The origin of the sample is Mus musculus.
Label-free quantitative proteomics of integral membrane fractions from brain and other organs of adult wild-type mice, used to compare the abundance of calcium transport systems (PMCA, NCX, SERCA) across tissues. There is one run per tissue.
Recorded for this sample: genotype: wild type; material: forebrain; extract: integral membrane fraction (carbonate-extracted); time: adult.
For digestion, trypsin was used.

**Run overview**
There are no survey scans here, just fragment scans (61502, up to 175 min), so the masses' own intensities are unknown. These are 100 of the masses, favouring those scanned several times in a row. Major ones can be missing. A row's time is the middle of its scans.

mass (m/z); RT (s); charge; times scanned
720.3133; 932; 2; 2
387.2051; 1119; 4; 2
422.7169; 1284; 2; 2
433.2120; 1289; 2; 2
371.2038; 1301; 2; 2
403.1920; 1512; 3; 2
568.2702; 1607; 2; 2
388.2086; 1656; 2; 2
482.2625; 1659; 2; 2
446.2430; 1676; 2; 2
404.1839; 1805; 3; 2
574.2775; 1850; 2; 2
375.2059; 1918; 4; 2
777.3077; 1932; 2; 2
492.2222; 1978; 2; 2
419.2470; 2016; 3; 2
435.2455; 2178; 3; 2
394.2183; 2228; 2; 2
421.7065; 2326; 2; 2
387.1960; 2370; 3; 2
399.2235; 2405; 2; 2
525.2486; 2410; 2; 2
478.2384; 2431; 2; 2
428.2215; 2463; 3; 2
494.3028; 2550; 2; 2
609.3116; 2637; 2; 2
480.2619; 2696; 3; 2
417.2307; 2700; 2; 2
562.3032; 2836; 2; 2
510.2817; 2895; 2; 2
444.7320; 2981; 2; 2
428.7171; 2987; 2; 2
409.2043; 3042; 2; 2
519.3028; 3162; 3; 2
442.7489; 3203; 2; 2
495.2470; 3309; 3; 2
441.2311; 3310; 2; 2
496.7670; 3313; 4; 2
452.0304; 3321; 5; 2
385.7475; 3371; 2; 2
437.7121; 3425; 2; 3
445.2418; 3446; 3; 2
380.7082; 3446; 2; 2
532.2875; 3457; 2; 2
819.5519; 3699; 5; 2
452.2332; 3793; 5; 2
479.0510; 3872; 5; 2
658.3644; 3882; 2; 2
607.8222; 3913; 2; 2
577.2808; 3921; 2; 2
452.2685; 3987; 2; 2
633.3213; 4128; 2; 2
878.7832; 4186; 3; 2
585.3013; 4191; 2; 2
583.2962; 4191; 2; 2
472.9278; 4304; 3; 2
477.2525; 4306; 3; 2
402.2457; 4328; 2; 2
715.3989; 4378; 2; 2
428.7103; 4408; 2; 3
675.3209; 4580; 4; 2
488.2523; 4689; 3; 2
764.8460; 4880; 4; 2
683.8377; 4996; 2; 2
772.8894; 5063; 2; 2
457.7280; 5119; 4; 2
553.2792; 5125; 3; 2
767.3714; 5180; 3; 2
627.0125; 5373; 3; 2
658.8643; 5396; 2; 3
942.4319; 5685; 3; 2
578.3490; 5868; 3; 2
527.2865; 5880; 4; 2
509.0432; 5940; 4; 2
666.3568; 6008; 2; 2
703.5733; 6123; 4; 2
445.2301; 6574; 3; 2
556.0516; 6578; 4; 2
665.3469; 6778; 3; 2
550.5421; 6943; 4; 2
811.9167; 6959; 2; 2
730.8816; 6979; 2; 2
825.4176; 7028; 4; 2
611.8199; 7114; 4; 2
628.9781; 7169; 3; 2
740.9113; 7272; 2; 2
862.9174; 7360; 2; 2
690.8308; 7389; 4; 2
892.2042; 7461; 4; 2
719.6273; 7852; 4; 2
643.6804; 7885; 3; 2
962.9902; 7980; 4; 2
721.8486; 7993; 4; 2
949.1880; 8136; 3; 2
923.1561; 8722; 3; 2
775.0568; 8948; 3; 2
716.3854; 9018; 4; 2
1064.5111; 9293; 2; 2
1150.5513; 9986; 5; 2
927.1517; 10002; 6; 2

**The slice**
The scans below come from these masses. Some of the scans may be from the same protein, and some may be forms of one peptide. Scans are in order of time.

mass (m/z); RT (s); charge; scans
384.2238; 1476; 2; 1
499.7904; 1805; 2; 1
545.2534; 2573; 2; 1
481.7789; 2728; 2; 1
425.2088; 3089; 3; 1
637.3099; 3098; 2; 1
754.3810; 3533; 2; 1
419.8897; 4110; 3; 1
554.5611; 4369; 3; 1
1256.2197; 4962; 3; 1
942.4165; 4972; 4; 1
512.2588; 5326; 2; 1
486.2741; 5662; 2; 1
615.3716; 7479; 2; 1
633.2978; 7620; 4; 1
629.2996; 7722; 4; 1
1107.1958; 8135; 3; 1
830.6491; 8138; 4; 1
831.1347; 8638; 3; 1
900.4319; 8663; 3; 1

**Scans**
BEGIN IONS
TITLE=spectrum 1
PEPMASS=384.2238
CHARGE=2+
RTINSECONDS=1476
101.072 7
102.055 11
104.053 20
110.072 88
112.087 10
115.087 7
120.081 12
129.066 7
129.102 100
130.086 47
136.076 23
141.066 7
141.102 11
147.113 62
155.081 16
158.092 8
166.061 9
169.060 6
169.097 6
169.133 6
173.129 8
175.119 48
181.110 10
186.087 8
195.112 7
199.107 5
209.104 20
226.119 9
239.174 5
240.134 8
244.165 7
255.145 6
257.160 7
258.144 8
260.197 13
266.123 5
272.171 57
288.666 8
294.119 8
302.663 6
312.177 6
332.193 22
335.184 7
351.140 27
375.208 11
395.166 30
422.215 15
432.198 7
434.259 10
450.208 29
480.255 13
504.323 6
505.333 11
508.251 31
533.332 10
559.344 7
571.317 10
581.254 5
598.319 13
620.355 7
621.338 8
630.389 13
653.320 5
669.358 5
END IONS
Best match: HAGEILK 0.99
Source protein: SLIT and NTRK-like protein 2 (Slitrk2, Q810C0)
Peak labels:
mz,ion
129.102,y1-H2O+
110.072,Imm-H
147.113,y1+
130.086,y1-NH3+
508.251,b5+
395.166,b4+
209.104,b2+
260.197,y2+
630.389,y6+
480.255,a5+
102.055,Imm-E
181.110,a2+
621.338,b6+
559.344,y5+
266.123,b3+

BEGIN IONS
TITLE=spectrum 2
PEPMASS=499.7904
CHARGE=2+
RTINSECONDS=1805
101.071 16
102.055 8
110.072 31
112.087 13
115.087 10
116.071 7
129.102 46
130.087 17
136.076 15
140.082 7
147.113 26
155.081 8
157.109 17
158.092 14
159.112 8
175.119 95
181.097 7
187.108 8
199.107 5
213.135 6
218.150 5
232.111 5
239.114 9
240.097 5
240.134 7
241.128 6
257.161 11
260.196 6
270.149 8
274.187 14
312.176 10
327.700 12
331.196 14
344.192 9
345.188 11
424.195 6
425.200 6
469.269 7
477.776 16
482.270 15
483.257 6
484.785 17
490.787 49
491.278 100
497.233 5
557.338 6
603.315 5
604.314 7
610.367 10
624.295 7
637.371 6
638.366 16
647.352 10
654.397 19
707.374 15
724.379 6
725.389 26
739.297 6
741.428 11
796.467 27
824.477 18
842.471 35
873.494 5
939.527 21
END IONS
Best match: RTSPPVSVR 0.99
Source protein: Syntaphilin (Snph, Q80U23)
Peak labels:
mz,ion
491.278,precursor-NH3++
175.119,y1+
490.787,precursor-H2O++
842.471,y8+
796.467,a8+
725.389,b7+
654.397,y6+
824.477,b8+
157.109,y1-H2O+
638.366,b6+
707.374,b7-H2O+
274.187,y2+
158.092,y1-NH3+
112.087,Imm-R-NH3
327.700,y6++
741.428,y7+
345.188,b3+
257.161,y2-NH3+
610.367,a6+
344.192,y3-NH3+
187.108,VS internal
270.149,b5++
159.112,VS-CO internal
241.128,b2-NH3+
637.371,y6-NH3+
557.338,y5+

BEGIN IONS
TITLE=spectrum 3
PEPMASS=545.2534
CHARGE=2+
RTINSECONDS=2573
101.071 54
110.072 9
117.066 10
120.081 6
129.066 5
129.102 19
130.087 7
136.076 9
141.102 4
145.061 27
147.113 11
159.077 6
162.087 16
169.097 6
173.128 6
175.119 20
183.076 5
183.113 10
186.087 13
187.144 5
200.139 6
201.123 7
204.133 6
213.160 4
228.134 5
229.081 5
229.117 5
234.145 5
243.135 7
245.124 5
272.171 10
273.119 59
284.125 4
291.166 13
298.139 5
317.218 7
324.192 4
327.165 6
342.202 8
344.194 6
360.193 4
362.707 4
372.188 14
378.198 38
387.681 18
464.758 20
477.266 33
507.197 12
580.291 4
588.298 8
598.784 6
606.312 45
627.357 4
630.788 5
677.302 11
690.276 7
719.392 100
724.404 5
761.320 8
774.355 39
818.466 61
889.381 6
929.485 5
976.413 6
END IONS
Best match: LSDPAVC(+57.02)GDR 0.99
Source protein: Syntaphilin (Snph, Q80U23)
Peak labels:
mz,ion
273.119,y2-NH3+
774.355,y7+
175.119,y1+
387.681,y7++
507.197,y4+
677.302,y6+
183.113,b2-H2O+
201.123,b2+
889.381,y8+
173.128,a2+
976.413,y9+
298.139,b3-H2O+
284.125,DPA internal
Probably mixed in: SGQVLEVSGSK, 2+, precursor 545.79. Ions: b2+ 145.061, y1+ 147.113, y2+ 234.145, y3+ 291.166, b4+ 372.188, y4+ 378.198, y5+ 477.266, y6+ 606.312, y7+ 719.392, y8+ 818.466

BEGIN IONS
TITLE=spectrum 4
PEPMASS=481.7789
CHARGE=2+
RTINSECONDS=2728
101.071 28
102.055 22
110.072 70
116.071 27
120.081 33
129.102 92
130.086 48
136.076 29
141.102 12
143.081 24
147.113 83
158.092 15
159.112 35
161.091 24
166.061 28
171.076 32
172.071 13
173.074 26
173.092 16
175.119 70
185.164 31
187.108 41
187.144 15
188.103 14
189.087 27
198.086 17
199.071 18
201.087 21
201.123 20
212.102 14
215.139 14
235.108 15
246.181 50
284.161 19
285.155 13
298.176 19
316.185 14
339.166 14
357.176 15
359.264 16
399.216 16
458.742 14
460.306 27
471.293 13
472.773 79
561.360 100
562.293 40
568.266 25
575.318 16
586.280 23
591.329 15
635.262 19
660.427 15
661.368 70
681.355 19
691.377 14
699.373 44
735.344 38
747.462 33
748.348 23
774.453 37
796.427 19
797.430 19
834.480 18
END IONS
Best match: QSSVTTIVK 0.99
Source protein: Osmosensitive cation channel TMEM63C (Tmem63c, Q8CBX0)
Peak labels:
mz,ion
561.360,y5+
129.102,y1-H2O+
147.113,y1+
472.773,precursor-H2O++
246.181,y2+
130.086,y1-NH3+
747.462,y7+
101.071,a1+
586.280,b6-H2O+
298.176,TTI-H2O internal
199.071,b2-NH3+
198.086,b2-H2O+
359.264,y3+
660.427,y6+
316.185,TTI internal
188.103,a2+

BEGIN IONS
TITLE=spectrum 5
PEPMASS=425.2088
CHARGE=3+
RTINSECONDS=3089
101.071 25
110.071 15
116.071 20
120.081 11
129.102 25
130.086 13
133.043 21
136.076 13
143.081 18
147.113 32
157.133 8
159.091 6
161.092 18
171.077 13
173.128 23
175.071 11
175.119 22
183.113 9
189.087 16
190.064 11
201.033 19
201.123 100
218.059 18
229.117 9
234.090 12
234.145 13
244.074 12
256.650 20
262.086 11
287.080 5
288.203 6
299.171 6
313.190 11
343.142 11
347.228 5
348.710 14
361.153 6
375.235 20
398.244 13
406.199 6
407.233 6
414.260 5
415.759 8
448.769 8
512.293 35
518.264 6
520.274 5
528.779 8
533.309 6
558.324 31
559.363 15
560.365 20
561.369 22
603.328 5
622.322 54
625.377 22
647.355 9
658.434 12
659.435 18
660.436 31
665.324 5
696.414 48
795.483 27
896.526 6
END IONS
Best match: GC(+57.02)C(+57.02)TVALHSIR 0.99
Source protein: Syntaphilin (Snph, Q80U23)
Peak labels:
mz,ion
696.414,y6+
512.293,y4+
795.483,y7+
625.377,y5+
175.119,y1+
133.043,Imm-C(cam)
375.235,y3+
256.650,y4++
218.059,b2+
110.071,Imm-H
348.710,y6++
398.244,y7++
313.190,y5++
190.064,a2+
343.142,C(+57.02)TV-H2O internal
448.769,y8++
528.779,y9++
896.526,y8+
288.203,y2+
406.199,y10+++
361.153,C(+57.02)TV internal
520.274,y9-NH3++

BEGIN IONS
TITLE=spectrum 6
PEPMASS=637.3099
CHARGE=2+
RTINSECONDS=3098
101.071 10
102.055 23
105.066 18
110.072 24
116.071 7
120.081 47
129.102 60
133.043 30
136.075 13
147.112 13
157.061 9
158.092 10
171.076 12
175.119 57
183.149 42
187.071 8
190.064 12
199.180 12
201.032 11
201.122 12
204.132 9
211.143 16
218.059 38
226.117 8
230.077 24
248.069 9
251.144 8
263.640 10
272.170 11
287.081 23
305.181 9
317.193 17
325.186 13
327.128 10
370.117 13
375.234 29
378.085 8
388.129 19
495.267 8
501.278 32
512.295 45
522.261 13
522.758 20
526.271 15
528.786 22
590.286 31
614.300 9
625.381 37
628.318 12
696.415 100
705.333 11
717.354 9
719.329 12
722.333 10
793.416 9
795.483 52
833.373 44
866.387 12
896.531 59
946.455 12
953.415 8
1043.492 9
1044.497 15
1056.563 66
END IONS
The same neutral mass as scan 5, in a different charge state and at about the same time. The peaks in common include scan 5's y1+, y3+, y4+, y5+, y6+, y7+, y8+ and y9++.
Best match: GC(+57.02)C(+57.02)TVALHSIR 0.99
Source protein: Syntaphilin (Snph, Q80U23)
Peak labels:
mz,ion
696.415,y6+
1056.563,y9+
896.531,y8+
175.119,y1+
795.483,y7+
512.295,y4+
218.059,b2+
625.381,y5+
133.043,Imm-C(cam)
375.234,y3+
110.072,Imm-H
528.786,y9++
190.064,a2+
201.122,TV internal
158.092,y1-NH3+
495.267,y4-NH3+
Probably mixed in: DNPLNEGTDAAR, 2+, precursor 636.79. Ions: b2+ 230.077, y3+ 317.193, b3+ 327.128, y6+ 590.286, y7+ 719.329, y8+ 833.373, y9+ 946.455

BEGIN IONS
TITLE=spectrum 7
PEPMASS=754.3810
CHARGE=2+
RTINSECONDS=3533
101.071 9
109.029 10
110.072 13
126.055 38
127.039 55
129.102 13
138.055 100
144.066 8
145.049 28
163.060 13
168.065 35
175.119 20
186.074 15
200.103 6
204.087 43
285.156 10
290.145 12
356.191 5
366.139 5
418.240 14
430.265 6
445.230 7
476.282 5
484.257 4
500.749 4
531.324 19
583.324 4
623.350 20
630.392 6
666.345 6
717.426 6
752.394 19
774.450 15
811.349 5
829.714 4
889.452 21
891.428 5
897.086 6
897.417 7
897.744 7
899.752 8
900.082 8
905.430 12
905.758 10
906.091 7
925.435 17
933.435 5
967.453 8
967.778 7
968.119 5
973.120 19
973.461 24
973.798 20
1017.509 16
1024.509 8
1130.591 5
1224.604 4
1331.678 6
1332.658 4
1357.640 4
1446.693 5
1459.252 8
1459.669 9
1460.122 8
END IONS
Best match: VGQAQVC(+47.98)GSVLKDR 0.90
Source protein: Syntaphilin (Snph, Q80U23)
Peak labels:
mz,ion
175.119,y1+
531.324,y4+
925.435,y8+
774.450,y7+
418.240,y3+
129.102,a2+
290.145,y2+
285.156,b3+
101.071,Imm-Q
1024.509,y9+
630.392,y5+
717.426,y6+
356.191,b4+
484.257,b5+
583.324,b6+

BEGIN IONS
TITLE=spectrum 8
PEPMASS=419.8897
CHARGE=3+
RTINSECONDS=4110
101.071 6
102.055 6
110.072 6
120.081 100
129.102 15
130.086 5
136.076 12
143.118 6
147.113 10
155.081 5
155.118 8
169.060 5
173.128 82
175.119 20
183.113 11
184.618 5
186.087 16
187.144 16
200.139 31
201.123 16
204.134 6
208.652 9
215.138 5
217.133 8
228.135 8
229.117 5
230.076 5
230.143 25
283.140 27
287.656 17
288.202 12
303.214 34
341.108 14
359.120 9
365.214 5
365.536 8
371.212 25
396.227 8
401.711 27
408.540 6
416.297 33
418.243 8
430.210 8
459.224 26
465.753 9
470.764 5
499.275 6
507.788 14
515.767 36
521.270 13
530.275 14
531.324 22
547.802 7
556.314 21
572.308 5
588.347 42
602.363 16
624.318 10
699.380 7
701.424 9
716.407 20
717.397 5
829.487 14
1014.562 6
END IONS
Best match: NLIDLDDQRR 0.99
Source protein: Osmosensitive cation channel TMEM63C (Tmem63c, Q8CBX0)
Peak labels:
mz,ion
515.767,y8++
200.139,a2+
401.711,y6++
459.224,y7++
230.143,y3++
175.119,y1+
287.656,y4++
228.135,b2+
101.071,Imm-Q
572.308,y9++
Probably mixed in: FPGQLNADLRK, 3+, precursor 420.23. Ions: y1+ 147.113, y2+ 303.214, y3+ 416.297, b4+ 430.210, y4+ 531.324, y5+ 602.363, y6+ 716.407, y7+ 829.487, y9+ 1014.562

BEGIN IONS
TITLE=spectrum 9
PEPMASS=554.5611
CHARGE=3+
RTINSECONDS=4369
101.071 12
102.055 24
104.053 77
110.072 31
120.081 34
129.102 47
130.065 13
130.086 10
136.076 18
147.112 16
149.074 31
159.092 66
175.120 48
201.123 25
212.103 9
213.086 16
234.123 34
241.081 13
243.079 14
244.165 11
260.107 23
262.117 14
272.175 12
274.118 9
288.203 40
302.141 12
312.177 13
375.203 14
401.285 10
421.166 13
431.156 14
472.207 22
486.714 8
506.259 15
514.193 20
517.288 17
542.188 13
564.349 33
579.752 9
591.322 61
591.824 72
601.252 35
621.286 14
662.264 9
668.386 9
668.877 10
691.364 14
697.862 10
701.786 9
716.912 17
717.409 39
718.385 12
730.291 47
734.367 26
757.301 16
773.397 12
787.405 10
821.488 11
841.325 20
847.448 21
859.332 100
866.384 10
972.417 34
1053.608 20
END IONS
Best match: MQEDWIEEEC(+57.02)HR 0.99
Source protein: Syntaphilin (Snph, Q80U23)
Peak labels:
mz,ion
859.332,y6+
104.053,Imm-M
159.092,Imm-W
175.120,y1+
730.291,y5+
601.252,y4+
972.417,y7+
110.072,Imm-H
102.055,Imm-E
260.107,b2+
472.207,y3+
841.325,y6-H2O+
757.301,y11-NH3++
431.156,EDW internal
243.079,b2-NH3+
312.177,y2+
421.166,y6-H2O++
101.071,Imm-Q
579.752,y8++
701.786,y10++
486.714,y7++

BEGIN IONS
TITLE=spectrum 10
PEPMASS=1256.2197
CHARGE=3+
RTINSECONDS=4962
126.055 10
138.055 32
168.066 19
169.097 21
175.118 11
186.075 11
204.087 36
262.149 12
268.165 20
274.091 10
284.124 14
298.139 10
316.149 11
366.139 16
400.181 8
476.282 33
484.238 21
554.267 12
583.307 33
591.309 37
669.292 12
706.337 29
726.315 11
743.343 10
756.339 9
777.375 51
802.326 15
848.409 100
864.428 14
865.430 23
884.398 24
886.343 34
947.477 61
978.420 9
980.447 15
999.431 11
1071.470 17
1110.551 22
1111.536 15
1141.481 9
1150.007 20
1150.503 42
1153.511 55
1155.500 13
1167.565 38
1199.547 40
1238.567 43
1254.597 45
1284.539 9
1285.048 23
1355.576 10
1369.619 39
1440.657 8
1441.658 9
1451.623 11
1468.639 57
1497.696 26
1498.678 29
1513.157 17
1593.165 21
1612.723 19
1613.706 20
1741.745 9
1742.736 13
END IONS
Best match: LSDPAVC(+57.02)GDRQPGDPSNTSAEDGADSGYVAADDTLSR 0.99
Source protein: Syntaphilin (Snph, Q80U23)
Peak labels:
mz,ion
848.409,y8+
947.477,y9+
1468.639,b14+
777.375,y7+
1254.597,y12+
1150.503,y23++ isotope
1199.547,b11+
1369.619,y13+
1167.565,y11+
591.309,y5+
583.307,b6+
476.282,y4+
706.337,y6+
1497.696,y15+
1285.048,y26++ isotope
1110.551,y10+
484.238,b5+
169.097,PA internal
1150.007,y23++
268.165,PAV internal
1612.723,y16+
1071.470,b10+
284.124,DPA internal
1742.736,y17+ isotope
1155.500,b23-NH3++
262.149,y2+
316.149,b3+
726.315,b14-NH3++
175.118,y1+
1451.623,b14-NH3+
743.343,b7+
298.139,b3-H2O+
1284.539,y26++
1141.481,y23-NH3++
1441.658,y14+ isotope
1741.745,y17+
400.181,PSNT internal
1440.657,y14+

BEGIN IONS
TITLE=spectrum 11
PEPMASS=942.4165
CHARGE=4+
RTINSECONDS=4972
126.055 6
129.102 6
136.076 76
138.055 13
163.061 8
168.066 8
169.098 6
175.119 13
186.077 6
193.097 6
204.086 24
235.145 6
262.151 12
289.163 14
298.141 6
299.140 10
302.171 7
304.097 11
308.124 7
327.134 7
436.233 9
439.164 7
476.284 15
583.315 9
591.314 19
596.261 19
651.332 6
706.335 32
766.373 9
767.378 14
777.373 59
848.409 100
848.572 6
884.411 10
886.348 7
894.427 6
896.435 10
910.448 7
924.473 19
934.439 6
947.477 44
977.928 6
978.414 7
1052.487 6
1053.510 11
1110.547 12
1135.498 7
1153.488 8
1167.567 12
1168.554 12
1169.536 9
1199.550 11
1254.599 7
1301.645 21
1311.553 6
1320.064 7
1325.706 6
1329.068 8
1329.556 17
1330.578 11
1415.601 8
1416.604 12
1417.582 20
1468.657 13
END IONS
Same neutral mass as scan 10, at another charge and at about the same time. Shared peaks include scan 10's y5+, y6+, y7+, y8+, y9+, y10+, y11+ and y12+.
Best match: LSDPAVC(+57.02)GDRQPGDPSNTSAEDGADSGYVAADDTLSR 0.90
Source protein: Syntaphilin (Snph, Q80U23)
Peak labels:
mz,ion
848.409,y8+
136.076,Imm-Y
777.373,y7+
947.477,y9+
706.335,y6+
591.314,y5+
476.284,y4+
1468.657,b14+
175.119,y1+
1110.547,y10+
262.151,y2+
1167.567,y11+
1199.550,b11+
583.315,b6+
1329.068,b27++
1254.599,y12+
1320.064,b27-H2O++
308.124,SGY internal
1135.498,b22++
302.171,TLS internal
298.141,b3-H2O+
169.098,PA internal
977.928,b19++
Probably mixed in: MDGYSC(+57.02)DGTQGIC(+57.02)FGGR, 2+, precursor 940.87. Ions: y3+ 289.163, b3+ 304.097, y4+ 436.233, y5+ 596.261, y7+ 766.373, y8+ 894.427

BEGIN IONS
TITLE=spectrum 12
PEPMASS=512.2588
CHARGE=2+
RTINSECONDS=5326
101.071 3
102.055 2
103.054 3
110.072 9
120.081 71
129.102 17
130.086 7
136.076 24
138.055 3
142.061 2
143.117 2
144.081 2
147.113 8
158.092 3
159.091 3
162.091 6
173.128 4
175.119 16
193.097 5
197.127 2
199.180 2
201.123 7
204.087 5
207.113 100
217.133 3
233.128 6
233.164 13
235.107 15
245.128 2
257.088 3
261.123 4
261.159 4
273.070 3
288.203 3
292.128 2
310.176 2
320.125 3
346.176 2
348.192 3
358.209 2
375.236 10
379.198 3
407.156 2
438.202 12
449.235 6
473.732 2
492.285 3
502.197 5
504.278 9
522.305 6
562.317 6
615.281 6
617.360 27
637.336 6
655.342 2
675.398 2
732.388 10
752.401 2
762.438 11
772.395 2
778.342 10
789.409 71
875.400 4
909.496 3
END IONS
Best match: SFGDLESLR 0.99
Source protein: Leucine-rich repeat and fibronectin type-III domain-containing protein 4 (Lrfn4, Q80XU8)
Peak labels:
mz,ion
207.113,a2+
120.081,Imm-F
789.409,y7+
617.360,y5+
175.119,y1+
235.107,b2+
375.236,y3+
732.388,y6+
504.278,y4+
201.123,SL internal
173.128,SL-CO internal
288.203,y2+
158.092,y1-NH3+
320.125,FGD internal
102.055,Imm-E
407.156,b4+
292.128,b3+
358.209,y3-NH3+

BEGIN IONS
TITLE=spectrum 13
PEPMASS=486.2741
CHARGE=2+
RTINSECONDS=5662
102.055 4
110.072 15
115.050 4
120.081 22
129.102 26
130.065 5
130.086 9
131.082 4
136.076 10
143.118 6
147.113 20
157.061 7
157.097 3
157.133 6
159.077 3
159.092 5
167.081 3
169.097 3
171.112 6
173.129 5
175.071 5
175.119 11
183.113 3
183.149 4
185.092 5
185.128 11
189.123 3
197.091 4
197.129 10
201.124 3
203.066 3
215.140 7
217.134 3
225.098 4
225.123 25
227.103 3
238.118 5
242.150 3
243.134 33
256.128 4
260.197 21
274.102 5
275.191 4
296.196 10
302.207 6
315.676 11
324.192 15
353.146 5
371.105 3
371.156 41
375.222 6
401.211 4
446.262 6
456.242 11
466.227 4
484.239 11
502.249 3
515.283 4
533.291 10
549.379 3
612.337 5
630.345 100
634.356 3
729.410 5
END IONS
Best match: EIVTPDGLK 0.55 or EIVPTDGLK 0.40
Source protein: E3 ubiquitin-protein ligase SHPRH (Shprh, Q7TPQ3), if the peptide is right
Peak labels (first sequence):
mz,ion
630.345,y6+
371.156,TPDG internal
243.134,b2+
129.102,y1-H2O+
225.123,b2-H2O+
260.197,y2+
147.113,y1+
324.192,b3-H2O+
315.676,y6++
130.086,y1-NH3+
215.140,a2+
171.112,GL internal
143.118,GL-CO internal
173.129,VT-CO internal
612.337,y6-H2O+
729.410,y7+
102.055,a1+
201.124,VT internal
183.113,VT-H2O internal

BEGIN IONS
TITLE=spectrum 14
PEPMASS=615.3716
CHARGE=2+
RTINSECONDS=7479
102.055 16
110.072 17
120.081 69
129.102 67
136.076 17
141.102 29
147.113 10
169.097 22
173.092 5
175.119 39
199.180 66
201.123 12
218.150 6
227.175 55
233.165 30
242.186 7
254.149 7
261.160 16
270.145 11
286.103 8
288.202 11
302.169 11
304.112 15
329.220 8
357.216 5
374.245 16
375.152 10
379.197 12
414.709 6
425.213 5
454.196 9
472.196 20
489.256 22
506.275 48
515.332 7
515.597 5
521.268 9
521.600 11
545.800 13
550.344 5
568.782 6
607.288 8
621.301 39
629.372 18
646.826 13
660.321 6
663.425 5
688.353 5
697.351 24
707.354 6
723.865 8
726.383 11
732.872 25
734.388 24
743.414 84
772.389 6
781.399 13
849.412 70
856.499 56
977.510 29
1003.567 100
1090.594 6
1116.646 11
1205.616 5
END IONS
Best match: LLFLNNNLLR 0.99
Source protein: SLIT and NTRK-like protein 2 (Slitrk2, Q810C0) (or a close relative)
Peak labels:
mz,ion
1003.567,y8+
743.414,y6+
120.081,Imm-F
199.180,a2+
856.499,y7+
227.175,b2+
175.119,y1+
233.165,LF-CO internal
629.372,y5+
374.245,b3+
261.160,LF internal
726.383,y6-NH3+
1116.646,y9+
288.202,y2+
515.332,y4+

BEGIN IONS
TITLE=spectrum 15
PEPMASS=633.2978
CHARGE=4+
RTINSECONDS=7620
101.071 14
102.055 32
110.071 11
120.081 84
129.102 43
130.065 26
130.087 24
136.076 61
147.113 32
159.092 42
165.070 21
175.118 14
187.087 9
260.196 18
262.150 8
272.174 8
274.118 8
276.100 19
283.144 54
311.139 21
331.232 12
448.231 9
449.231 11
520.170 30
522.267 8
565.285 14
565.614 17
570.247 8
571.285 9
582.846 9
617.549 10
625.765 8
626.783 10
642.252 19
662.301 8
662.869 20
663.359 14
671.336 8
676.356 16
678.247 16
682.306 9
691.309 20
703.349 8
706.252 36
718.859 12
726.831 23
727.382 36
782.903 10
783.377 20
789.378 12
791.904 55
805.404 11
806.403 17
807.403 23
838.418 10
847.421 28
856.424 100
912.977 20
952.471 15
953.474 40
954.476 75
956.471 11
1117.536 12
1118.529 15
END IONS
Best match: M(+15.99)QEDWIEEEC(+57.02)HRVEAQLALK 0.99
Source protein: Syntaphilin (Snph, Q80U23)
Peak labels:
mz,ion
856.424,y14++
791.904,y13++
129.102,y1-H2O+
159.092,Imm-W
727.382,y12++
706.252,b5+
147.113,y1+
102.055,Imm-E
520.170,b4+
847.421,y14-H2O++
130.087,y1-NH3+
642.252,b5-CH4SO+
276.100,b2+
260.196,y2+
101.071,Imm-Q
331.232,y3+
110.071,Imm-H
782.903,y13-H2O++
571.285,y14+++
582.846,y10++

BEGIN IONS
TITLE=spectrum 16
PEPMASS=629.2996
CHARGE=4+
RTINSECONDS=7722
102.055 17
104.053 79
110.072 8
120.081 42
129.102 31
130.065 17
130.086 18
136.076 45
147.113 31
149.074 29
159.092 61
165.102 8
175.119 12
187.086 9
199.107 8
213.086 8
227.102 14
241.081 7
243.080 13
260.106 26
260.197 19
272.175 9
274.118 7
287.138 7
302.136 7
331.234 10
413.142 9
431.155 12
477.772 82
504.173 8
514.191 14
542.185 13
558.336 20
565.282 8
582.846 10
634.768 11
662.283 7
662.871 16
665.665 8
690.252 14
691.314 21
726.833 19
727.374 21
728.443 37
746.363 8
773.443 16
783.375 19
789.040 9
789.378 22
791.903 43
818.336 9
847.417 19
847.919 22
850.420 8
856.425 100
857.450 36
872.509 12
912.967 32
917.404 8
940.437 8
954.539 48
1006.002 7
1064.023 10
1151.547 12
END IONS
Against scan 15, the neutral mass is about 15.99 Da lighter. Recurring here: that scan's y1+, y2+, y3+, y10++, y13++ and y14++. Shifted by that mass: that scan's b2+ to 260.106, b4+ to 504.173, b5+ to 690.252.
Best match: MQEDWIEEEC(+57.02)HRVEAQLALK 0.99
Source protein: Syntaphilin (Snph, Q80U23)
Peak labels:
mz,ion
856.425,y14++
104.053,Imm-M
159.092,Imm-W
791.903,y13++
912.967,y15++
129.102,y1-H2O+
147.113,y1+
260.106,b2+
847.919,y14-NH3++
260.197,y2+
847.417,y14-H2O++
130.086,y1-NH3+
102.055,Imm-E
690.252,b5+
243.080,b2-NH3+
431.155,EDW internal
331.234,y3+
582.846,y10++
413.142,EDW-H2O internal
504.173,b4+
110.072,Imm-H
1006.002,y16++
Probably mixed in: M(+15.99)QVNAEEVVVGDLVEIK, 3+, precursor 630.00. Ions: y7+ 773.443, b7+ 818.336, y8+ 872.509, b8+ 917.404

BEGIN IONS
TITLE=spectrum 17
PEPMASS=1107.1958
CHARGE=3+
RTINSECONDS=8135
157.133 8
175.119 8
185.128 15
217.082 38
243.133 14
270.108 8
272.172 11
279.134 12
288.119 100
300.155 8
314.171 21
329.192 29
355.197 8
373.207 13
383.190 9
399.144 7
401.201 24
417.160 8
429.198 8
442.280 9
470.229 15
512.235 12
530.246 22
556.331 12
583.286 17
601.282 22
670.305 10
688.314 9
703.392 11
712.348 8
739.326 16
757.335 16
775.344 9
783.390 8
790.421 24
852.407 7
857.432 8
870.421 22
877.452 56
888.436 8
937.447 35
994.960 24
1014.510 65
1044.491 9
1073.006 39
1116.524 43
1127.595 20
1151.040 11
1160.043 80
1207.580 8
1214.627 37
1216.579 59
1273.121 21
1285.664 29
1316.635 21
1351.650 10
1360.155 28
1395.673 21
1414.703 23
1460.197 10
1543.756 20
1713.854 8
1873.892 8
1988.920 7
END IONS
Best match: TDALEASSLLSSGVDC(+57.02)GLEEASLHSSFNLGPR 0.99
Source protein: Syntaphilin (Snph, Q80U23)
Peak labels:
mz,ion
288.119,b3+
1160.043,y22++
1014.510,y9+
1216.579,y23++
877.452,y8+
1116.524,y21++
1073.006,y20++
217.082,b2+
1214.627,y11+
937.447,y17++
1285.664,y12+
329.192,y3+
1360.155,y26++
401.201,b4+
994.960,y18++
790.421,y7+
1414.703,y13+
601.282,b6+
530.246,b5+
870.421,b9-H2O+
1316.635,y25++
314.171,ALE internal
1395.673,y27++
1273.121,y24++
1127.595,y10+
1543.756,y14+
757.335,b8-H2O+
185.128,AL internal
243.133,LE internal
373.207,a4+
512.235,b5-H2O+
703.392,y6+
272.172,y2+
1151.040,y22-H2O++
670.305,b7-H2O+
1460.197,y28++
1351.650,y26-NH3++
688.314,b7+
1044.491,y19++
442.280,y4+
775.344,b8+
383.190,b4-H2O+
1713.854,y16+
300.155,DAL internal
888.436,b9+
417.160,EEAS internal
429.198,DALE internal
157.133,AL-CO internal
1873.892,y17+
857.432,y16++
270.108,b3-H2O+
1207.580,y23-H2O++
175.119,y1+
1988.920,y18+

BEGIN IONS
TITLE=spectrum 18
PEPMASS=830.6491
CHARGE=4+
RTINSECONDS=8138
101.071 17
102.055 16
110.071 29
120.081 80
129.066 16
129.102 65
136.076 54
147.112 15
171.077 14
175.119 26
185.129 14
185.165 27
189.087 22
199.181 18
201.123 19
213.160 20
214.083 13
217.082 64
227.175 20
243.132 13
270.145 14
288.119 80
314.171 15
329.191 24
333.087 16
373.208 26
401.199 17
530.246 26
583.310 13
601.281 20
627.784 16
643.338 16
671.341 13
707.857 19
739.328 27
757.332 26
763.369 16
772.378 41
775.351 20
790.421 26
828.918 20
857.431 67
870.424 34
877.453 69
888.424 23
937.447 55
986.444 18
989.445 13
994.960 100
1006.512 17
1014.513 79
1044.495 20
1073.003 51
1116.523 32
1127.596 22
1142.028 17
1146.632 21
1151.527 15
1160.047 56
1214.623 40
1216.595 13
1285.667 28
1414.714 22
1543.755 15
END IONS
The same neutral mass as scan 17, at another charge and at about the same time. Shared peaks include that scan's y14+, y16++, y17++, y18++, y19++, y20++, y21++ and y22++.
Best match: TDALEASSLLSSGVDC(+57.02)GLEEASLHSSFNLGPR 0.99
Source protein: Syntaphilin (Snph, Q80U23)
Peak labels:
mz,ion
994.960,y18++
120.081,Imm-F
288.119,b3+
1014.513,y9+
877.453,y8+
857.431,y16++
217.082,b2+
1160.047,y22++
937.447,y17++
1073.003,y20++
772.378,y14++
1214.623,y11+
870.424,b9-H2O+
1116.523,y21++
110.071,Imm-H
1285.667,y12+
175.119,y1+
373.208,a4+
757.332,b8-H2O+
790.421,y7+
530.246,b5+
329.191,y3+
888.424,b9+
189.087,a2+
1127.596,y10+
1414.714,y13+
227.175,LL internal
1044.495,y19++
601.281,b6+
775.351,b8+
828.918,y15++
201.123,SL internal
707.857,y13++
986.444,y18-NH3++
199.181,LL-CO internal
401.199,b4+
643.338,y12++
333.087,DC(+57.02)G internal
102.055,Imm-E
763.369,y14-H2O++
1543.755,y14+
314.171,ALE internal
1151.527,y22-NH3++
185.129,AL internal
243.132,LE internal

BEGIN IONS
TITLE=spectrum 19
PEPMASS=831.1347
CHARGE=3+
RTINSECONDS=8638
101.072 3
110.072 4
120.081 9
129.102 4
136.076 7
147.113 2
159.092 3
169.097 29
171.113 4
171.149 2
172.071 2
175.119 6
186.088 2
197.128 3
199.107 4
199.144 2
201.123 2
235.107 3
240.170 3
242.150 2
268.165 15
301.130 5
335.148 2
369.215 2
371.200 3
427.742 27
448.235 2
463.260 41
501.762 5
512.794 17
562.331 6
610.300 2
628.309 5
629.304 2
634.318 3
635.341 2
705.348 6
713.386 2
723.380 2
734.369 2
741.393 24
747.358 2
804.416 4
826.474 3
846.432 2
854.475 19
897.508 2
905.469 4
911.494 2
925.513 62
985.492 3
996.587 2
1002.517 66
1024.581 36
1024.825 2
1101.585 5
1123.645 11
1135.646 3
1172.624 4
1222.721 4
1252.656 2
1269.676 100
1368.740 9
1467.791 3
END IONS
Best match: HYIVDLLAVVVPAVPTVAWLC(+57.02)R 0.99
Source protein: Syntaphilin (Snph, Q80U23)
Peak labels:
mz,ion
1269.676,y11+
1002.517,y8+
925.513,b8+
463.260,b8++
1024.581,b9+
169.097,PA internal
427.742,b7++
741.393,b6+
854.475,b7+
512.794,b9++
268.165,VPA internal
1123.645,b10+
1368.740,y12+
136.076,Imm-Y
175.119,y1+
562.331,b10++
705.348,y5+
628.309,b5+
501.762,y8++
1101.585,y9+
301.130,b2+
171.113,AV internal
1172.624,y10+
110.072,Imm-H
1222.721,b11+
199.107,PT internal
804.416,y6+
905.469,y7+
159.092,Imm-W
371.200,b6++
634.318,y4+
197.128,VP internal
985.492,y8-NH3+
201.123,TV internal
171.149,VV-CO internal
199.144,VV internal
448.235,y3+
610.300,b5-H2O+
996.587,a9+
635.341,y11++
369.215,AVPT internal
1252.656,y11-NH3+
723.380,b6-H2O+
335.148,y2+

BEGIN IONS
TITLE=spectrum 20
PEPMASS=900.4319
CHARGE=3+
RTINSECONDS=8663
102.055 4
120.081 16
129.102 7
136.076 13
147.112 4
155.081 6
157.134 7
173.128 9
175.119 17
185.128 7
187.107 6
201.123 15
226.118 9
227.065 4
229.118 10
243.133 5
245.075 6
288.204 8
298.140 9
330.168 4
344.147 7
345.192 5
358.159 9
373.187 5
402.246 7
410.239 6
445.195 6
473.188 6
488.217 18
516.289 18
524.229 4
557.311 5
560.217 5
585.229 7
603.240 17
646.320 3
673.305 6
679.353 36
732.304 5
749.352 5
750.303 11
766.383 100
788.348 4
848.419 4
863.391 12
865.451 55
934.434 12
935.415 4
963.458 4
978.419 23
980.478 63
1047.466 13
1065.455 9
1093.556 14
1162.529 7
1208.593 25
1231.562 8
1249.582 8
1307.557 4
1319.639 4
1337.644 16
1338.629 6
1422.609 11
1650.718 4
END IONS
Best match: IAPGAFDDFLDSLEDLDVSYNNLR 0.99
Source protein: Leucine-rich repeat and fibronectin type-III domain-containing protein 4 (Lrfn4, Q80XU8)
Peak labels:
mz,ion
766.383,y6+
980.478,y8+
865.451,y7+
679.353,y5+
1208.593,y10+
516.289,y4+
488.217,PGAFD internal
603.240,PGAFDD internal
175.119,y1+
120.081,Imm-F
1337.644,y11+
201.123,SL internal
1093.556,y9+
136.076,Imm-Y
934.434,b9+
229.118,LD internal
358.159,LED internal
226.118,APG internal
173.128,SL-CO internal
1249.582,b12+
288.204,y2+
1231.562,b12-H2O+
344.147,DLD internal
157.134,a2+
1162.529,b11+
185.128,b2+
402.246,y3+
445.195,DSLE internal
473.188,EDLD internal
245.075,ED internal
187.107,VS internal
410.239,b5+
155.081,PG internal
373.187,PGAF internal
557.311,b6+
243.133,LE internal
749.352,y6-NH3+
102.055,Imm-E
1319.639,y11-H2O+
227.065,ED-H2O internal
330.168,SLE internal
963.458,y8-NH3+
848.419,y7-NH3+

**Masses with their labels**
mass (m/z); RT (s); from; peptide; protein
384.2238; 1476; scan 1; HAGEILK; Slitrk2
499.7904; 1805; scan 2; RTSPPVSVR; Snph
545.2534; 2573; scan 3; LSDPAVC(+57.02)GDR; Snph
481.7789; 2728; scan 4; QSSVTTIVK; Tmem63c
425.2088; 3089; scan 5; GC(+57.02)C(+57.02)TVALHSIR; Snph
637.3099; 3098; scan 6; GC(+57.02)C(+57.02)TVALHSIR; Snph
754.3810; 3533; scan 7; VGQAQVC(+47.98)GSVLKDR; Snph
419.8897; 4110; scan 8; NLIDLDDQRR; Tmem63c
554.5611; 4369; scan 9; MQEDWIEEEC(+57.02)HR; Snph
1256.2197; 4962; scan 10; LSDPAVC(+57.02)GDRQPGDPSNTSAEDGADSGYVAADDTLSR; Snph
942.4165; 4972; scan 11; LSDPAVC(+57.02)GDRQPGDPSNTSAEDGADSGYVAADDTLSR; Snph
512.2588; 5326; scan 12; SFGDLESLR; Lrfn4
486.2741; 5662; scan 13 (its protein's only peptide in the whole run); EIVTPDGLK (uncertain); Shprh, if the peptide is right (rests on one peptide)
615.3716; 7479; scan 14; LLFLNNNLLR; Slitrk2 (or a close relative)
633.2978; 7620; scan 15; M(+15.99)QEDWIEEEC(+57.02)HRVEAQLALK; Snph
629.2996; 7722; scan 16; MQEDWIEEEC(+57.02)HRVEAQLALK; Snph
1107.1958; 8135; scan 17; TDALEASSLLSSGVDC(+57.02)GLEEASLHSSFNLGPR; Snph
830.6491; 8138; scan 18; TDALEASSLLSSGVDC(+57.02)GLEEASLHSSFNLGPR; Snph
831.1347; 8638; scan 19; HYIVDLLAVVVPAVPTVAWLC(+57.02)R; Snph
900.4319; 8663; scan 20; IAPGAFDDFLDSLEDLDVSYNNLR; Lrfn4

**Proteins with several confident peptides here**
- Scans 1 and 14: 2 peptides of SLIT and NTRK-like protein 2 (Slitrk2, Q810C0). These scans cover residues 476-485 and 565-571 of its 846 residues. 1 of the peptides could also come from a close relative.
- Scans 2, 3, 5, 6, 7, 9, 10, 11, 15, 16, 17, 18 and 19: 9 peptides of Syntaphilin (Snph, Q80U23). These scans cover residues 18-26, 117-136, 218-286, 332-345, 426-447 and 465-475 of its 495 residues.
- Scans 4 and 8: 2 peptides of Osmosensitive cation channel TMEM63C (Tmem63c, Q8CBX0). These scans cover residues 259-268 and 369-377 of its 802 residues.
- Scans 12 and 20: 2 peptides of Leucine-rich repeat and fibronectin type-III domain-containing protein 4 (Lrfn4, Q80XU8). These scans cover residues 91-99 and 135-158 of its 636 residues.